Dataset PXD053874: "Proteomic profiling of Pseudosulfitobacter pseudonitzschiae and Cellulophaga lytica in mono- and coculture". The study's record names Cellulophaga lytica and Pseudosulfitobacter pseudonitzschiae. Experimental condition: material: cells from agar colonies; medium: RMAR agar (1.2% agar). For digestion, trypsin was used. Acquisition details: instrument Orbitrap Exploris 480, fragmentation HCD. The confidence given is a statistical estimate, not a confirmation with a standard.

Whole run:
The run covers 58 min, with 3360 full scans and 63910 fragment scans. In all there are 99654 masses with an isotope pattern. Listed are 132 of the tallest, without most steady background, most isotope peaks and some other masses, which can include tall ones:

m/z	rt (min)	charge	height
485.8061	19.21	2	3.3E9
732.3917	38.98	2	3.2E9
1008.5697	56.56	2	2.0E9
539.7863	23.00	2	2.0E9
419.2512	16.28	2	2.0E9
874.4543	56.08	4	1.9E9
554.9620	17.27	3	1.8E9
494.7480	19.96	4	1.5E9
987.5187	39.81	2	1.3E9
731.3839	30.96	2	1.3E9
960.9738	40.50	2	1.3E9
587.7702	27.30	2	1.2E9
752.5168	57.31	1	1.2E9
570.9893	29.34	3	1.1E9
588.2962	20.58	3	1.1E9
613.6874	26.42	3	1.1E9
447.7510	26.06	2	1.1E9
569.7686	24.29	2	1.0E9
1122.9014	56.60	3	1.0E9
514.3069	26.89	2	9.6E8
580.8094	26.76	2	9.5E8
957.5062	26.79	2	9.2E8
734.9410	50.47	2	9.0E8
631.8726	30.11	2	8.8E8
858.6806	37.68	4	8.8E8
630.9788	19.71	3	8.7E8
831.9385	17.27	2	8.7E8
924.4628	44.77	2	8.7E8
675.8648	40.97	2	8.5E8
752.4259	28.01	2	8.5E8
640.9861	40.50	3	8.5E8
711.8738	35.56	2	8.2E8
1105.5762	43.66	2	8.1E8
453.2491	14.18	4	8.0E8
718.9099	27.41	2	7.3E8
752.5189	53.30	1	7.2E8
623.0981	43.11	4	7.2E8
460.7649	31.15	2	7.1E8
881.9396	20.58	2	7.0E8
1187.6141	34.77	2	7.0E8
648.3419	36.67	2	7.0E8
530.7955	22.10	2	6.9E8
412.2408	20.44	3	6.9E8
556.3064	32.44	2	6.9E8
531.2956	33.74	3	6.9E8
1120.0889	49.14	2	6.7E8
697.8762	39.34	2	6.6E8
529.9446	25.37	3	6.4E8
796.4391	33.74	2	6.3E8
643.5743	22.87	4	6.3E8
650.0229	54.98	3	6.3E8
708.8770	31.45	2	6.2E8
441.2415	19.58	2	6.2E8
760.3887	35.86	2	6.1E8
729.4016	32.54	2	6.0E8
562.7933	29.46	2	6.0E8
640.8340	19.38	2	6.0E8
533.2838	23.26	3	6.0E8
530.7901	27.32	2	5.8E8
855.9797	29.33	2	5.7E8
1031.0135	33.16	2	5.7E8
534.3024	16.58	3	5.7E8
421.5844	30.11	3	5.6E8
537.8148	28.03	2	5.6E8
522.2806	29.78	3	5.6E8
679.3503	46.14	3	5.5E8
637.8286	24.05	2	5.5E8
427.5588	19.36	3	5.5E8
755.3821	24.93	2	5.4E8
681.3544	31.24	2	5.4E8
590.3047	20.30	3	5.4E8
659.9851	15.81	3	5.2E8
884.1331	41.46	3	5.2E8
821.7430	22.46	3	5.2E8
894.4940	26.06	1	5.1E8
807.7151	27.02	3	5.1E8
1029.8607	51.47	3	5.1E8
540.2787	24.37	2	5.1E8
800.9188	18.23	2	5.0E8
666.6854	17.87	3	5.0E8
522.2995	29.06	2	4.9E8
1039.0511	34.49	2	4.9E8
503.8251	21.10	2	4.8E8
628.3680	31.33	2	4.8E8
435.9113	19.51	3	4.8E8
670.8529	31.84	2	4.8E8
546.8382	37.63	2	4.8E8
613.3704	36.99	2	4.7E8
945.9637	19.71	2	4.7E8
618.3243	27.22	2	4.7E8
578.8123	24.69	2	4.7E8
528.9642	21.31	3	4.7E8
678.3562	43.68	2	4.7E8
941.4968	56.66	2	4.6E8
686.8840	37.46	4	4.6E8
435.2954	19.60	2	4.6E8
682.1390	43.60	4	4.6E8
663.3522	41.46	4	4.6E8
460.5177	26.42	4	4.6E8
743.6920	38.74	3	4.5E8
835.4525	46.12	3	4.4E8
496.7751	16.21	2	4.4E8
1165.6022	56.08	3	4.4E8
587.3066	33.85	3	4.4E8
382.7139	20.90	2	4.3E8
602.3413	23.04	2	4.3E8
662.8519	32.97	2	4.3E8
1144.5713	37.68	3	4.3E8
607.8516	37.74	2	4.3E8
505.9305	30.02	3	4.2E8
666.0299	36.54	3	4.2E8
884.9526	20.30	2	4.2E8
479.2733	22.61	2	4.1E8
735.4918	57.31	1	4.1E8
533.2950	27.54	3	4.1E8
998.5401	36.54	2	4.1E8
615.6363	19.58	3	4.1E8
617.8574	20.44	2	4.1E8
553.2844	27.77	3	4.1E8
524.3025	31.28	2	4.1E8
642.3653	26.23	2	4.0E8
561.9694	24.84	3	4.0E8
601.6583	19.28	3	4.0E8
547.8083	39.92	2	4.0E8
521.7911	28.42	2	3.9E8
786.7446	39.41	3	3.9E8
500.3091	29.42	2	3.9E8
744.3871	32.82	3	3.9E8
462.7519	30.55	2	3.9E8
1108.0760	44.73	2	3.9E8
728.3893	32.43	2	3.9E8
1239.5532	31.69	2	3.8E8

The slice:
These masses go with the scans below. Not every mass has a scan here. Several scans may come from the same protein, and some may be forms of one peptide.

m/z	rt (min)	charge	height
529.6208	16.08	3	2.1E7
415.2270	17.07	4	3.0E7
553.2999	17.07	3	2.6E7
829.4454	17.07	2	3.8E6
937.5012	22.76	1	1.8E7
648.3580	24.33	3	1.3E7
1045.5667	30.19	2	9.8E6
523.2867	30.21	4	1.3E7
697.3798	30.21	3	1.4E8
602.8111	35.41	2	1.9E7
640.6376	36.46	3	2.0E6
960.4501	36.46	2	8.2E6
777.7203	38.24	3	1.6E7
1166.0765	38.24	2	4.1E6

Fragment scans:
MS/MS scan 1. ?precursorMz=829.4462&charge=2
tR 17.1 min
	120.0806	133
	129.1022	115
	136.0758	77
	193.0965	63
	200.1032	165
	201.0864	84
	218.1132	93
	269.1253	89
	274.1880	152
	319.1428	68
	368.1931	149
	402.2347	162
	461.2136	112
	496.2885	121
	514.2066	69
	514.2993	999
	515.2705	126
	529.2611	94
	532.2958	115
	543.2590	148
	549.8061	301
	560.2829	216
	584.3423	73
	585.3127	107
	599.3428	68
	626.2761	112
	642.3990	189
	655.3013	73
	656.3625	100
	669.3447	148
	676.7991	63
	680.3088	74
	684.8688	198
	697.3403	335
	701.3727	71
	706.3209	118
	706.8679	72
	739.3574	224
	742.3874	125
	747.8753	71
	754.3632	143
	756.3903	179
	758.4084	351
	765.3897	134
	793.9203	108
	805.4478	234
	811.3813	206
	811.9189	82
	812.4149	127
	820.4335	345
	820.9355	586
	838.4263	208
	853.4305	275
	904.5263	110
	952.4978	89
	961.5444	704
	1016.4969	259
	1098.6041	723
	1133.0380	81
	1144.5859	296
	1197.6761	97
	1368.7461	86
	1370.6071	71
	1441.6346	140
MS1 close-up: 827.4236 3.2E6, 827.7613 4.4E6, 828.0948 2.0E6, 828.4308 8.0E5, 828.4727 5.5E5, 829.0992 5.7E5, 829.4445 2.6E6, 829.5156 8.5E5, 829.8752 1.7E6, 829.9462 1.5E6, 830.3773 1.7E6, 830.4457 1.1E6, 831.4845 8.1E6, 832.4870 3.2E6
Fragment assignments: 514.2993 -> y5, 642.3990 -> y6 +K, 805.4478 -> y7 +Y, 904.5263 -> y8 +V, 961.5444 -> y9 +G, 1098.6041 -> y10 +H, 549.8061 -> y10++, 1197.6761 -> y11 +V, 599.3428 -> y11++, 656.3625 -> y12++ +N, 1368.7461 -> y13 +G, 684.8688 -> y13++, 758.4084 -> y14++ +F, 793.9203 -> y15++ +A, 461.2136 -> b5, 560.2829 -> b6 +V, 697.3403 -> b7 +H, 754.3632 -> b8 +G, 853.4305 -> b9 +V, 1016.4969 -> b10 +Y, 1144.5859 -> b11 +K, 756.3903 -> b15++, 129.1022 -> y1-H2O, 543.2590 -> b6-NH3, 680.3088 -> b7-NH3, 747.8753 -> b15-NH3++, 669.3447 -> a7, 820.4335 -> precursor-H2O++, 820.9355 -> precursor-NH3++, 269.1253 -> int. PGN, 319.1428 -> int. FGN, 368.1931 -> int. PGNV, 120.0806 -> F immonium, 136.0758 -> Y immonium
Top candidate: AAFGNVHGVYKPGNVK
Posterior probability: 99%
Not ruled out: -
Protein: Fructose-bisphosphate aldolase (Celly_0650, F0RB83)

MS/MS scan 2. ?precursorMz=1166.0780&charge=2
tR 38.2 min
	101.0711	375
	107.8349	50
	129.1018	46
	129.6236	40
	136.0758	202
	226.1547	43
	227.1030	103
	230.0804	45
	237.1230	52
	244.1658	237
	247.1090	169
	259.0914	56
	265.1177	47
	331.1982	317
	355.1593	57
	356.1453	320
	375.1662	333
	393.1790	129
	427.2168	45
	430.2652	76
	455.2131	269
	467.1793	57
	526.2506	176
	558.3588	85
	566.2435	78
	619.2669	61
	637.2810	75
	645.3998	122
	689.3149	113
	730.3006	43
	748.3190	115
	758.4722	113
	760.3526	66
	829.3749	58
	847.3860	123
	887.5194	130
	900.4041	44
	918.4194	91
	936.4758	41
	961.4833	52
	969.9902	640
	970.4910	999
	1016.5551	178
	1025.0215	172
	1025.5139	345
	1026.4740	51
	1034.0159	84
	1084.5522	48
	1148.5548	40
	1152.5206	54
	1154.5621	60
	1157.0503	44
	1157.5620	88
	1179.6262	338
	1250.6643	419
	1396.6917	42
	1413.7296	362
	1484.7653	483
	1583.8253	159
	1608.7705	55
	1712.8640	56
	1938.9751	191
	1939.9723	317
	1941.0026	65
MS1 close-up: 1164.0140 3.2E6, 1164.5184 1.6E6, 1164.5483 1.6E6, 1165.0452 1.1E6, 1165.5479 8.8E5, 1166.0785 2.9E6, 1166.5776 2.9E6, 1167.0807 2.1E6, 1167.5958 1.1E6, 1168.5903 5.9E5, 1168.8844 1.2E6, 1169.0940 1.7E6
Fragment assignments: 244.1658 -> y2 +PK, 331.1982 -> y3 +S, 430.2652 -> y4 +V, 558.3588 -> y5 +K, 645.3998 -> y6 +S, 758.4722 -> y7 +L, 887.5194 -> y8 +E, 1016.5551 -> y9 +E, 1179.6262 -> y10 +Y, 1250.6643 -> y11 +A, 1413.7296 -> y12 +Y, 1484.7653 -> y13 +A, 1583.8253 -> y14 +V, 1712.8640 -> y15 +E, 1938.9751 -> y17 +PE, 969.9902 -> y17++, 1034.0159 -> y18++ +Q, 1084.5522 -> y19++ +T, 265.1177 -> b2 +YT, 393.1790 -> b3 +Q, 619.2669 -> b5 +PE, 748.3190 -> b6 +E, 847.3860 -> b7 +V, 918.4194 -> b8 +A, 1152.5206 -> b10 +YA, 129.1018 -> y1-H2O, 226.1547 -> y2-H2O, 1396.6917 -> y12-NH3, 961.4833 -> y17-NH3++, 1025.0215 -> y18-H2O++, 1025.5139 -> y18-NH3++, 247.1090 -> b2-H2O, 375.1662 -> b3-H2O, 730.3006 -> b6-H2O, 829.3749 -> b7-H2O, 900.4041 -> b8-H2O, 237.1230 -> a2, 1157.0503 -> precursor-H2O++, 1157.5620 -> precursor-NH3++, 227.1030 -> int. PE, 259.0914 -> int. EE, 355.1593 -> int. QPE, 356.1453 -> int. PEE, 455.2131 -> int. PEEV, 526.2506 -> int. PEEVA, 689.3149 -> int. PEEVAY, 101.0711 -> Q immonium, 136.0758 -> Y immonium, 970.4910 -> y17++ isotope, 1939.9723 -> y17 isotope
Top candidate: YTQPEEVAYAYEELSKVSPK
Posterior probability: 99%
Not ruled out: -
Protein: Fructose-bisphosphate aldolase (Celly_0650, F0RB83)

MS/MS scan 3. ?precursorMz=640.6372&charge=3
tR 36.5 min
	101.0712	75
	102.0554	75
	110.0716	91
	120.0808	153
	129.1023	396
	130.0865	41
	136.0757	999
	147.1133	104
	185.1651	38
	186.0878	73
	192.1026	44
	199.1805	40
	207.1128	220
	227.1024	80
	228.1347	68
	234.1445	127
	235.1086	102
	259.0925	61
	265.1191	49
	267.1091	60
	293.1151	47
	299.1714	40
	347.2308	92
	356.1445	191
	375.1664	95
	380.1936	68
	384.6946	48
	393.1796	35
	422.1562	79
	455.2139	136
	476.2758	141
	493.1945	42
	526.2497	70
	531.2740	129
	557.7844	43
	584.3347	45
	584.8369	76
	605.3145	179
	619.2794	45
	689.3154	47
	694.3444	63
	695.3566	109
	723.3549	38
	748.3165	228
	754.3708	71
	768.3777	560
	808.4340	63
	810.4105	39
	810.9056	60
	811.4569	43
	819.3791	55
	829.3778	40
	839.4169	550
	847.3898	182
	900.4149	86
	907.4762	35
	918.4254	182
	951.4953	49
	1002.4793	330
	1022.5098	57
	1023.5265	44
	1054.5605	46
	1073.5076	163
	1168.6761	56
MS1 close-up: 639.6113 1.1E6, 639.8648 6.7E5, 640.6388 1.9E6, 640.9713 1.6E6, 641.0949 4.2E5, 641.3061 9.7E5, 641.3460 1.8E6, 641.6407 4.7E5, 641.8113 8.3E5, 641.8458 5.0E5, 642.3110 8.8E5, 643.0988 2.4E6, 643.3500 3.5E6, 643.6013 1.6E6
Against scan 2, this peptide measures about 411.25 Da lighter. Shared peaks include scan 2's b2, b3, b5, b6, b7 and b8. Moved by the same mass: that scan's y6 to 234.1445 (y2 here), y8 to 476.2758 (y4 here), y9 to 605.3145 (y5 here), y10 to 768.3777 (y6 here), y11 to 839.4169 (y7 here).
Fragment assignments: 147.1133 -> y1 +K, 234.1445 -> y2 +S, 347.2308 -> y3 +L, 476.2758 -> y4 +E, 605.3145 -> y5 +E, 768.3777 -> y6 +Y, 384.6946 -> y6++, 839.4169 -> y7 +A, 1002.4793 -> y8 +Y, 1073.5076 -> y9 +A, 265.1191 -> b2 +YT, 393.1796 -> b3 +Q, 619.2794 -> b5 +PE, 748.3165 -> b6 +E, 847.3898 -> b7 +V, 918.4254 -> b8 +A, 129.1023 -> y1-H2O, 130.0865 -> y1-NH3, 819.3791 -> y14-H2O++, 375.1664 -> b3-H2O, 829.3778 -> b7-H2O, 900.4149 -> b8-H2O, 207.1128 -> int. AY-CO, 227.1024 -> int. PE, 235.1086 -> int. AY, 259.0925 -> int. EE, 293.1151 -> int. YE, 356.1445 -> int. PEE, 422.1562 -> int. YEE, 455.2139 -> int. PEEV, 493.1945 -> int. AYEE, 526.2497 -> int. PEEVA, 689.3154 -> int. PEEVAY, 101.0712 -> Q immonium, 102.0554 -> E immonium, 136.0757 -> Y immonium
Top candidate: YTQPEEVAYAYEELSK
Posterior probability: 99%
Not ruled out: -
Protein: Fructose-bisphosphate aldolase (Celly_0650, F0RB83)

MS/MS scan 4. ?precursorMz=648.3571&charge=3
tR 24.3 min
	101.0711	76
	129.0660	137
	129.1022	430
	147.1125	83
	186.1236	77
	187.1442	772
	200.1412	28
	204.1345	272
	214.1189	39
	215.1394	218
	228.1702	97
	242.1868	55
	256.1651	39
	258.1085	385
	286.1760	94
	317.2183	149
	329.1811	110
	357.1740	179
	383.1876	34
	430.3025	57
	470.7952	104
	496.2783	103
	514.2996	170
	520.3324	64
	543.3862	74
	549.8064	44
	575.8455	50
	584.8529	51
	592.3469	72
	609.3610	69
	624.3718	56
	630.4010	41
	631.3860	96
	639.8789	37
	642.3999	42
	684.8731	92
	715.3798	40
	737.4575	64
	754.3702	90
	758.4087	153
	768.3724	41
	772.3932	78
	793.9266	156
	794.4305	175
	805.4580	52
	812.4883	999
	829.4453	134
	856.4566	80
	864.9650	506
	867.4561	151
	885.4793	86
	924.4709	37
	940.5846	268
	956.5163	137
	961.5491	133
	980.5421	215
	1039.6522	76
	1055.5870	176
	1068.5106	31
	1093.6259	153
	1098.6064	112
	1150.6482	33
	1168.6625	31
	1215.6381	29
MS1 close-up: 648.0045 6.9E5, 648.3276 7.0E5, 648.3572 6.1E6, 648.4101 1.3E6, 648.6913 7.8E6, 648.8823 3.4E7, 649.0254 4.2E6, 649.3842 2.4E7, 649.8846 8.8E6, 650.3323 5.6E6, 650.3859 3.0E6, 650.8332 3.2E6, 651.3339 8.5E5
Relative to scan 1, this peptide measures about 285.17 Da heavier. The peaks in common include that scan's y6, y7, y9, y10, y10++, y13++, y14++ and y15++.
Fragment assignments: 147.1125 -> y1 +K, 514.2996 -> y5, 642.3999 -> y6 +K, 805.4580 -> y7 +Y, 961.5491 -> y9 +GV, 1098.6064 -> y10 +H, 549.8064 -> y10++, 684.8731 -> y13++ +GNV, 758.4087 -> y14++ +F, 793.9266 -> y15++ +A, 829.4453 -> y16++ +A, 864.9650 -> y17++ +A, 215.1394 -> b2 +TI, 286.1760 -> b3 +A, 715.3798 -> b14++, 129.1022 -> y1-H2O, 228.1702 -> y2-H2O, 856.4566 -> y17-NH3++, 187.1442 -> a2, 214.1189 -> int. AAA, 256.1651 -> int. IAA, 794.4305 -> y15++ isotope
Top candidate: TIAAAFGNVHGVYKPGNVK
Posterior probability: 99%
Not ruled out: -
Protein: Fructose-bisphosphate aldolase (Celly_0650, F0RB83)

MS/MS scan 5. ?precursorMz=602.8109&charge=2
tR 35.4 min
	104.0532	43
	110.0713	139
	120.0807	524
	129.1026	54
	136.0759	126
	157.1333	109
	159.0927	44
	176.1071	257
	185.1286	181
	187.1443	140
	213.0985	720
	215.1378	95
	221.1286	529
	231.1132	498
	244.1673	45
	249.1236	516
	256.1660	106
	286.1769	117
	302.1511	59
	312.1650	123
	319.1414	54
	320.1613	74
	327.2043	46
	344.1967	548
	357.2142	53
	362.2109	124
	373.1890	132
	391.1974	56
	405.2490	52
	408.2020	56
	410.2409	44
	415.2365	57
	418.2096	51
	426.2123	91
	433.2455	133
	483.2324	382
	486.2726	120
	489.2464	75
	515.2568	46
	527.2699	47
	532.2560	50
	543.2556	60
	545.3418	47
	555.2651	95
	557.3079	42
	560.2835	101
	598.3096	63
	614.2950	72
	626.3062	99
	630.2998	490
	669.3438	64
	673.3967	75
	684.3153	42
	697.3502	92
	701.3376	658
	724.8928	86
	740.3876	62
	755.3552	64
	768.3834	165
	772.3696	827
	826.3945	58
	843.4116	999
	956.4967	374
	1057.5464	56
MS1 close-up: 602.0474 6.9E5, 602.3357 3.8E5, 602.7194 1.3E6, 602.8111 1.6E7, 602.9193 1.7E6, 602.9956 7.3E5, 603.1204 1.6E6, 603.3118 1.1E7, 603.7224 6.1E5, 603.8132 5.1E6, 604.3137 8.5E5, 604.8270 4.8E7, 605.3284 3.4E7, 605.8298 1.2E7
Fragment assignments: 213.0985 -> y2 +HG, 312.1650 -> y3 +V, 426.2123 -> y4 +N, 483.2324 -> y5 +G, 630.2998 -> y6 +F, 701.3376 -> y7 +A, 772.3696 -> y8 +A, 843.4116 -> y9 +A, 956.4967 -> y10 +I, 1057.5464 -> y11 +T, 249.1236 -> b2 +FT, 362.2109 -> b3 +I, 433.2455 -> b4 +A, 408.2020 -> y4-H2O, 684.3153 -> y7-NH3, 755.3552 -> y8-NH3, 231.1132 -> b2-H2O, 344.1967 -> b3-H2O, 415.2365 -> b4-H2O, 486.2726 -> b5-H2O, 557.3079 -> b6-H2O, 221.1286 -> a2, 405.2490 -> a4, 157.1333 -> int. IA-CO, 185.1286 -> int. IA, 187.1443 -> int. TI-CO, 215.1378 -> int. TI, 256.1660 -> int. IAA, 286.1769 -> int. TIA, 319.1414 -> int. FGN, 327.2043 -> int. IAAA, 357.2142 -> int. TIAA, 418.2096 -> int. FGNV, 110.0713 -> H immonium, 120.0807 -> F immonium
Top candidate: FTIAAAFGNVHG
Posterior probability: 99%
Not ruled out: -
Protein: Fructose-bisphosphate aldolase (Celly_0650, F0RB83)

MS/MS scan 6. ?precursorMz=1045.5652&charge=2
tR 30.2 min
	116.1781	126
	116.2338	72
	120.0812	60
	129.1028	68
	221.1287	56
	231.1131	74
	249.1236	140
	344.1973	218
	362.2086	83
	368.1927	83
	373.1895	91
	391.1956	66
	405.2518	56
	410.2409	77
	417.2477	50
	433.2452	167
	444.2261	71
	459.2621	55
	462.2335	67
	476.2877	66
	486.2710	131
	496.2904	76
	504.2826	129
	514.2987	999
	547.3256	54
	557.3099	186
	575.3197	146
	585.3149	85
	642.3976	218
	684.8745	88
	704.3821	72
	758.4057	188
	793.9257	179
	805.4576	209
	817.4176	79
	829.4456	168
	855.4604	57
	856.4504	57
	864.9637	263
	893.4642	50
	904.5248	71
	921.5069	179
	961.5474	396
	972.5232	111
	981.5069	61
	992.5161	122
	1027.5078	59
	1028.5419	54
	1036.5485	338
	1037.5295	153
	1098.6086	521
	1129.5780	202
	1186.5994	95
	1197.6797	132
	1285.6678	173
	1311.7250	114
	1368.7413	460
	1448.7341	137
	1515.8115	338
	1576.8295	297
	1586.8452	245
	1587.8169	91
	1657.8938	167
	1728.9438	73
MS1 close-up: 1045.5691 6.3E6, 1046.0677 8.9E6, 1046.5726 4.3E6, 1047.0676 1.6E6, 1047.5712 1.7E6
Relative to scan 4, this peptide measures about 147.07 Da heavier. Shared peaks include that scan's y7, y9, y10, y13++, y14++, y15++, y16++ and y17++. Shifted by that mass: that scan's b2 to 362.2086 (b3 here), b3 to 433.2452 (b4 here).
Fragment assignments: 417.2477 -> y4, 514.2987 -> y5 +P, 642.3976 -> y6 +K, 805.4576 -> y7 +Y, 904.5248 -> y8 +V, 961.5474 -> y9 +G, 1098.6086 -> y10 +H, 1197.6797 -> y11 +V, 1311.7250 -> y12 +N, 1368.7413 -> y13 +G, 684.8745 -> y13++, 1515.8115 -> y14 +F, 758.4057 -> y14++, 1586.8452 -> y15 +A, 793.9257 -> y15++, 1657.8938 -> y16 +A, 829.4456 -> y16++, 864.9637 -> y17++ +A, 921.5069 -> y18++ +I, 249.1236 -> b2 +FT, 362.2086 -> b3 +I, 433.2452 -> b4 +A, 504.2826 -> b5 +A, 575.3197 -> b6 +A, 992.5161 -> b10, 1129.5780 -> b11 +H, 1186.5994 -> b12 +G, 1285.6678 -> b13 +V, 1448.7341 -> b14 +Y, 1576.8295 -> b15 +K, 129.1028 -> y1-H2O, 856.4504 -> y17-NH3++, 231.1131 -> b2-H2O, 344.1973 -> b3-H2O, 486.2710 -> b5-H2O, 557.3099 -> b6-H2O, 704.3821 -> b7-H2O, 221.1287 -> a2, 405.2518 -> a4, 476.2877 -> a5, 547.3256 -> a6, 368.1927 -> int. PGNV, 120.0812 -> F immonium
Top candidate: FTIAAAFGNVHGVYKPGNVK
Posterior probability: 99%
Not ruled out: -
Protein: Fructose-bisphosphate aldolase (Celly_0650, F0RB83)

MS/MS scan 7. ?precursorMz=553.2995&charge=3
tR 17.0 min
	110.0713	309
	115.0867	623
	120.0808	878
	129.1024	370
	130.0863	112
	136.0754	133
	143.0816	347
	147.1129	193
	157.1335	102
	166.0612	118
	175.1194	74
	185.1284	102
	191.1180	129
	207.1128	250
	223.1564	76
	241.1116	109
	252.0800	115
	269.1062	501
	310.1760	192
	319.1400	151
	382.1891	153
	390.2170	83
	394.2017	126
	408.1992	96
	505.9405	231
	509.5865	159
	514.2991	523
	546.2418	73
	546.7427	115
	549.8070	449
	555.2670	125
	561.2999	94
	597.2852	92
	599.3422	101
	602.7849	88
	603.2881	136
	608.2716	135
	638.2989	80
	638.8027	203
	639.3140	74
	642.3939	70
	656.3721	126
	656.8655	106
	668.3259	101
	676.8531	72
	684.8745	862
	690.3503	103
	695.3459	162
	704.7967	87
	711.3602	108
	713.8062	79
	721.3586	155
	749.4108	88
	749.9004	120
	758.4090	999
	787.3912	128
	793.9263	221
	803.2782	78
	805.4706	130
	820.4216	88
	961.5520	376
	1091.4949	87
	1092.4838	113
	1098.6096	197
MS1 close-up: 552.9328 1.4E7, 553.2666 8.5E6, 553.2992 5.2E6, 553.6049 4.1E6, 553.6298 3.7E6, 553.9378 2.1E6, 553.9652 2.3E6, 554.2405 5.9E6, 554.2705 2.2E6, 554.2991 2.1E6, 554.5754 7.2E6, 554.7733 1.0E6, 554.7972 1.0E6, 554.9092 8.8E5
Same neutral mass as scan 1, in a different charge state and at about the same time. The peaks in common include that scan's y6, y9, y10, y10++, y11++, y13++, y14++ and y15++.
Fragment assignments: 147.1129 -> y1 +K, 514.2991 -> y5, 642.3939 -> y6 +K, 961.5520 -> y9 +GVY, 1098.6096 -> y10 +H, 549.8070 -> y10++, 599.3422 -> y11++ +V, 684.8745 -> y13++ +GN, 758.4090 -> y14++ +F, 505.9405 -> y14+++, 793.9263 -> y15++ +A, 143.0816 -> b2 +AA, 129.1024 -> y1-H2O, 130.0863 -> y1-NH3, 749.9004 -> y14-NH3++, 115.0867 -> a2, 319.1400 -> int. FGN, 408.1992 -> int. GNVH, 110.0713 -> H immonium, 120.0808 -> F immonium, 136.0754 -> Y immonium
Top candidate: AAFGNVHGVYKPGNVK
Posterior probability: 99%
Not ruled out: -
Protein: Fructose-bisphosphate aldolase (Celly_0650, F0RB83)

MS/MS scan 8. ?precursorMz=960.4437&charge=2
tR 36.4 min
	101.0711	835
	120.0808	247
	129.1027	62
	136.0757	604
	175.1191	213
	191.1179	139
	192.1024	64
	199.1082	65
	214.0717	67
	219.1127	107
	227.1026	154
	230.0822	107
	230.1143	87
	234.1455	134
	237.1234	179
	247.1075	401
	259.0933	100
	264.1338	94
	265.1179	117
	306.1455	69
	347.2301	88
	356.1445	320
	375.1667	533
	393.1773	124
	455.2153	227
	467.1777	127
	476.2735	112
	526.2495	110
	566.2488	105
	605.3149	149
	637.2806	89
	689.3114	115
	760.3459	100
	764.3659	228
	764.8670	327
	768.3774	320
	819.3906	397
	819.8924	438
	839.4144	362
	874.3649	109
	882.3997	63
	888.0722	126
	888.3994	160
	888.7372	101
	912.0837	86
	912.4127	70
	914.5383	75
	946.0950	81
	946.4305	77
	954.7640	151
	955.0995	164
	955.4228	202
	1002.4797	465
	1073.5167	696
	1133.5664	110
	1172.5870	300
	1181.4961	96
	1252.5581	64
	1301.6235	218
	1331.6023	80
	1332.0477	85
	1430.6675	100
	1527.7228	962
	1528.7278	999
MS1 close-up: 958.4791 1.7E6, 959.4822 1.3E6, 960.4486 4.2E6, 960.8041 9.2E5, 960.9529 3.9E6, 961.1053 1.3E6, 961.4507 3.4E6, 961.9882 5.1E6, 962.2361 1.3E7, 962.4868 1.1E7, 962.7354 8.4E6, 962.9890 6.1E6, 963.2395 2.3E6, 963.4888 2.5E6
Same neutral mass as scan 3, at another charge and at about the same time. Shared peaks include that scan's y2, y3, y4, y5, y6, y7, y8 and y9.
Fragment assignments: 234.1455 -> y2 +SK, 347.2301 -> y3 +L, 476.2735 -> y4 +E, 605.3149 -> y5 +E, 768.3774 -> y6 +Y, 839.4144 -> y7 +A, 1002.4797 -> y8 +Y, 1073.5167 -> y9 +A, 1172.5870 -> y10 +V, 1301.6235 -> y11 +E, 1430.6675 -> y12 +E, 1527.7228 -> y13 +P, 764.3659 -> y13++, 265.1179 -> b2 +YT, 393.1773 -> b3 +Q, 129.1027 -> y1-H2O, 819.3906 -> y14-H2O++, 247.1075 -> b2-H2O, 375.1667 -> b3-H2O, 237.1234 -> a2, 199.1082 -> int. PE-CO, 227.1026 -> int. PE, 230.1143 -> int. TQ, 259.0933 -> int. EE, 306.1455 -> int. AYA, 356.1445 -> int. PEE, 455.2153 -> int. PEEV, 526.2495 -> int. PEEVA, 689.3114 -> int. PEEVAY, 101.0711 -> Q immonium, 136.0757 -> Y immonium, 764.8670 -> y13++ isotope, 819.8924 -> y14-H2O++ isotope, 1528.7278 -> y13 isotope
Top candidate: YTQPEEVAYAYEELSK
Posterior probability: 90%
Not ruled out: -
Protein: Fructose-bisphosphate aldolase (Celly_0650, F0RB83)

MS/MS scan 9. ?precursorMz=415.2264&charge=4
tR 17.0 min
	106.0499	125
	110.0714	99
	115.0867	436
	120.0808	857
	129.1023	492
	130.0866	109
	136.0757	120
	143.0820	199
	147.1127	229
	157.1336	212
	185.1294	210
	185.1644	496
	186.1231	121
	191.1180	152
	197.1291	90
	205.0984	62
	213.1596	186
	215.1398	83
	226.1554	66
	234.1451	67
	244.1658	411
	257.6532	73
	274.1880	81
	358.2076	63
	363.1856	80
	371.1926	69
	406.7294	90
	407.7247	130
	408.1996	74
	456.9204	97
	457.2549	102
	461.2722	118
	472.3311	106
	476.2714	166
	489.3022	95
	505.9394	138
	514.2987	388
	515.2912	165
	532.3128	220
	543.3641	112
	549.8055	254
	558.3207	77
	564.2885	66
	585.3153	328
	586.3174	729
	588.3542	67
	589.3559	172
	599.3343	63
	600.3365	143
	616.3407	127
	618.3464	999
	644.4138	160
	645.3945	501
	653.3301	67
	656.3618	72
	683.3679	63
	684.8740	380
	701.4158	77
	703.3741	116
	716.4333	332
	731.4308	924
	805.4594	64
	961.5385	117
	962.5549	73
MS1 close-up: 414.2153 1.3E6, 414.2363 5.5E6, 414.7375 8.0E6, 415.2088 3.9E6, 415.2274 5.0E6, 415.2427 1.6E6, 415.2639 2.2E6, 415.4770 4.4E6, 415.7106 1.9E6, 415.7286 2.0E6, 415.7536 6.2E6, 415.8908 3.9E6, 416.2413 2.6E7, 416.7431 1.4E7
The same neutral mass as scan 7, at another charge and at about the same time. Shared peaks include that scan's b2, y1, y5, y9, y10++, y11++, y13++ and y14+++.
Fragment assignments: 147.1127 -> y1 +K, 514.2987 -> y5, 257.6532 -> y5++, 805.4594 -> y7 +YK, 961.5385 -> y9 +GV, 549.8055 -> y10++ +H, 599.3343 -> y11++ +V, 656.3618 -> y12++ +N, 684.8740 -> y13++ +G, 456.9204 -> y13+++, 505.9394 -> y14+++ +F, 143.0820 -> b2 +AA, 129.1023 -> y1-H2O, 130.0866 -> y1-NH3, 564.2885 -> b11-NH3++, 115.0867 -> a2, 408.1996 -> int. GNVH, 110.0714 -> H immonium, 120.0808 -> F immonium, 136.0757 -> Y immonium, 457.2549 -> y13+++ isotope
Top candidate: AAFGNVHGVYKPGNVK
Posterior probability: 99%
Not ruled out: -
Protein: Fructose-bisphosphate aldolase (Celly_0650, F0RB83)

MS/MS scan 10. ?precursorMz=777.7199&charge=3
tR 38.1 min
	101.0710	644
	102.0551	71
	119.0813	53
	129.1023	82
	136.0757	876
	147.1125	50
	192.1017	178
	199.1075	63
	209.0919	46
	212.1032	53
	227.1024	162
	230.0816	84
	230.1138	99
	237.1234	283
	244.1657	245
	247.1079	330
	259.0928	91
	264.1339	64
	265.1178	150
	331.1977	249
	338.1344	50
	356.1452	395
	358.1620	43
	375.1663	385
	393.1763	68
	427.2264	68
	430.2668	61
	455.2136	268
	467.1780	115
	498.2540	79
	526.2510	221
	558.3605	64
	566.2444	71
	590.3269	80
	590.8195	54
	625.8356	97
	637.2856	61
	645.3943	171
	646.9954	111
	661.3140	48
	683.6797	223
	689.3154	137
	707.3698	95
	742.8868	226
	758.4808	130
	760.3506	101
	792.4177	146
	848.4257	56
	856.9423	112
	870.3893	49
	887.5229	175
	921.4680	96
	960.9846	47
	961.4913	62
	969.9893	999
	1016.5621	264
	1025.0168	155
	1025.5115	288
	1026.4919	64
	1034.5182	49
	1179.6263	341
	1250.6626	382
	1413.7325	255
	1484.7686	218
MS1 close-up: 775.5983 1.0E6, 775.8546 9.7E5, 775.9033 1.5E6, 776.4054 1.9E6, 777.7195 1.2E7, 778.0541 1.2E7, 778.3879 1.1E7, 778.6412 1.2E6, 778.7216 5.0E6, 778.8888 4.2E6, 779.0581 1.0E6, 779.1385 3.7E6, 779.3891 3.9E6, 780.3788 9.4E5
The same neutral mass as scan 2, in a different charge state and at about the same time. The peaks in common include that scan's y7, y8, y9, y10, y11, y12, y13 and y17++.
Fragment assignments: 147.1125 -> y1 +K, 244.1657 -> y2 +P, 331.1977 -> y3 +S, 430.2668 -> y4 +V, 558.3605 -> y5 +K, 645.3943 -> y6 +S, 758.4808 -> y7 +L, 887.5229 -> y8 +E, 1016.5621 -> y9 +E, 1179.6263 -> y10 +Y, 1250.6626 -> y11 +A, 625.8356 -> y11++, 1413.7325 -> y12 +Y, 707.3698 -> y12++, 1484.7686 -> y13 +A, 742.8868 -> y13++, 792.4177 -> y14++ +V, 856.9423 -> y15++ +E, 921.4680 -> y16++ +E, 969.9893 -> y17++ +P, 646.9954 -> y17+++, 265.1178 -> b2 +YT, 393.1763 -> b3 +Q, 129.1023 -> y1-H2O, 848.4257 -> y15-NH3++, 960.9846 -> y17-H2O++, 1025.0168 -> y18-H2O++, 1025.5115 -> y18-NH3++, 247.1079 -> b2-H2O, 375.1663 -> b3-H2O, 237.1234 -> a2, 199.1075 -> int. PE-CO, 209.0919 -> int. PE-H2O, 212.1032 -> int. TQ-H2O, 227.1024 -> int. PE, 230.1138 -> int. TQ, 259.0928 -> int. EE, 338.1344 -> int. PEE-H2O, 356.1452 -> int. PEE, 358.1620 -> int. EEV, 455.2136 -> int. PEEV, 526.2510 -> int. PEEVA, 689.3154 -> int. PEEVAY, 101.0710 -> Q immonium, 102.0551 -> E immonium, 136.0757 -> Y immonium, 961.4913 -> y17-H2O++ isotope
Top candidate: YTQPEEVAYAYEELSKVSPK
Posterior probability: 99%
Not ruled out: -
Protein: Fructose-bisphosphate aldolase (Celly_0650, F0RB83)

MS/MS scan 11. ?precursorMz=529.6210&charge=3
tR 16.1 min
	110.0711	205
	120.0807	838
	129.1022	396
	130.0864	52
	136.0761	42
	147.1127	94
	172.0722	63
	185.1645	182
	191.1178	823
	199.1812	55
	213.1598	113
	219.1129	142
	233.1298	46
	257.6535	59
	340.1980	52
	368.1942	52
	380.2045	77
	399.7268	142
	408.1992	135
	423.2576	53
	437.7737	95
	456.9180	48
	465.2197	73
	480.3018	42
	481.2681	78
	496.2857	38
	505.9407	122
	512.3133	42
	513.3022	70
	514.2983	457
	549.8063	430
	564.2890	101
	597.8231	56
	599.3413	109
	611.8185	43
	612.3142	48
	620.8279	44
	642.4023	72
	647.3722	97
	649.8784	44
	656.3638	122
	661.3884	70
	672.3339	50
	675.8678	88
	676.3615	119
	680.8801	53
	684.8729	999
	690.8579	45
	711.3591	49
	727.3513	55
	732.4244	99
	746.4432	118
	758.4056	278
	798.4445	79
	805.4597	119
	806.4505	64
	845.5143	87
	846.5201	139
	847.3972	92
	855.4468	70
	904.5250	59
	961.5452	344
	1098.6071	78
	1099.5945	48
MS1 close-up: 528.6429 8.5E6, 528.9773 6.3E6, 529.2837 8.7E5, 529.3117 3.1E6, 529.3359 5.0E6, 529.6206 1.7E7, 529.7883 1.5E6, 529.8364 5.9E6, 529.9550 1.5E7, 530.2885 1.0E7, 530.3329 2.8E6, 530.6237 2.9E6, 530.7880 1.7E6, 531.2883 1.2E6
Relative to scan 9, this peptide measures about 71.04 Da lighter. Recurring here: scan 9's y7, y9, y10++, y11++, y12++, y13++, y13+++ and y14+++.
Fragment assignments: 147.1127 -> y1 +K, 514.2983 -> y5, 257.6535 -> y5++, 805.4597 -> y7 +YK, 904.5250 -> y8 +V, 961.5452 -> y9 +G, 1098.6071 -> y10 +H, 549.8063 -> y10++, 599.3413 -> y11++ +V, 656.3638 -> y12++ +N, 684.8729 -> y13++ +G, 456.9180 -> y13+++, 758.4056 -> y14++ +F, 505.9407 -> y14+++, 219.1129 -> b2 +AF, 129.1022 -> y1-H2O, 130.0864 -> y1-NH3, 676.3615 -> y13-NH3++, 191.1178 -> a2, 172.0722 -> int. GN, 368.1942 -> int. PGNV, 408.1992 -> int. GNVH, 110.0711 -> H immonium, 120.0807 -> F immonium, 136.0761 -> Y immonium
Top candidate: AFGNVHGVYKPGNVK
Posterior probability: 99%
Not ruled out: -
Protein: Fructose-bisphosphate aldolase (Celly_0650, F0RB83)

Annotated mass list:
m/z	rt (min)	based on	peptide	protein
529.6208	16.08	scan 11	AFGNVHGVYKPGNVK	Fructose-bisphosphate aldolase (F0RB83)
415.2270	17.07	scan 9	AAFGNVHGVYKPGNVK	Fructose-bisphosphate aldolase (F0RB83)
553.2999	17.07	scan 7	AAFGNVHGVYKPGNVK	Fructose-bisphosphate aldolase (F0RB83)
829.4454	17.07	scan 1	AAFGNVHGVYKPGNVK	Fructose-bisphosphate aldolase (F0RB83)
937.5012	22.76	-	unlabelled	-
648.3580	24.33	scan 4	TIAAAFGNVHGVYKPGNVK	Fructose-bisphosphate aldolase (F0RB83)
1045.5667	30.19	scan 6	FTIAAAFGNVHGVYKPGNVK	Fructose-bisphosphate aldolase (F0RB83)
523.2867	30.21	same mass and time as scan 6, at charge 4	FTIAAAFGNVHGVYKPGNVK	Fructose-bisphosphate aldolase (F0RB83)
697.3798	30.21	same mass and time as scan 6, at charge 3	FTIAAAFGNVHGVYKPGNVK	Fructose-bisphosphate aldolase (F0RB83)
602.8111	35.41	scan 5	FTIAAAFGNVHG	Fructose-bisphosphate aldolase (F0RB83)
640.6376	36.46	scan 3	YTQPEEVAYAYEELSK	Fructose-bisphosphate aldolase (F0RB83)
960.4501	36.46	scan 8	YTQPEEVAYAYEELSK	Fructose-bisphosphate aldolase (F0RB83)
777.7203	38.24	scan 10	YTQPEEVAYAYEELSKVSPK	Fructose-bisphosphate aldolase (F0RB83)
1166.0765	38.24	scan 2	YTQPEEVAYAYEELSKVSPK	Fructose-bisphosphate aldolase (F0RB83)

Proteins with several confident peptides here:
- Scans 1, 2, 3, 4, 5, 6, 7, 8, 9, 10 and 11: 7 peptides of Fructose-bisphosphate aldolase (Celly_0650, F0RB83). These scans cover residues 193-232 of its 355 residues.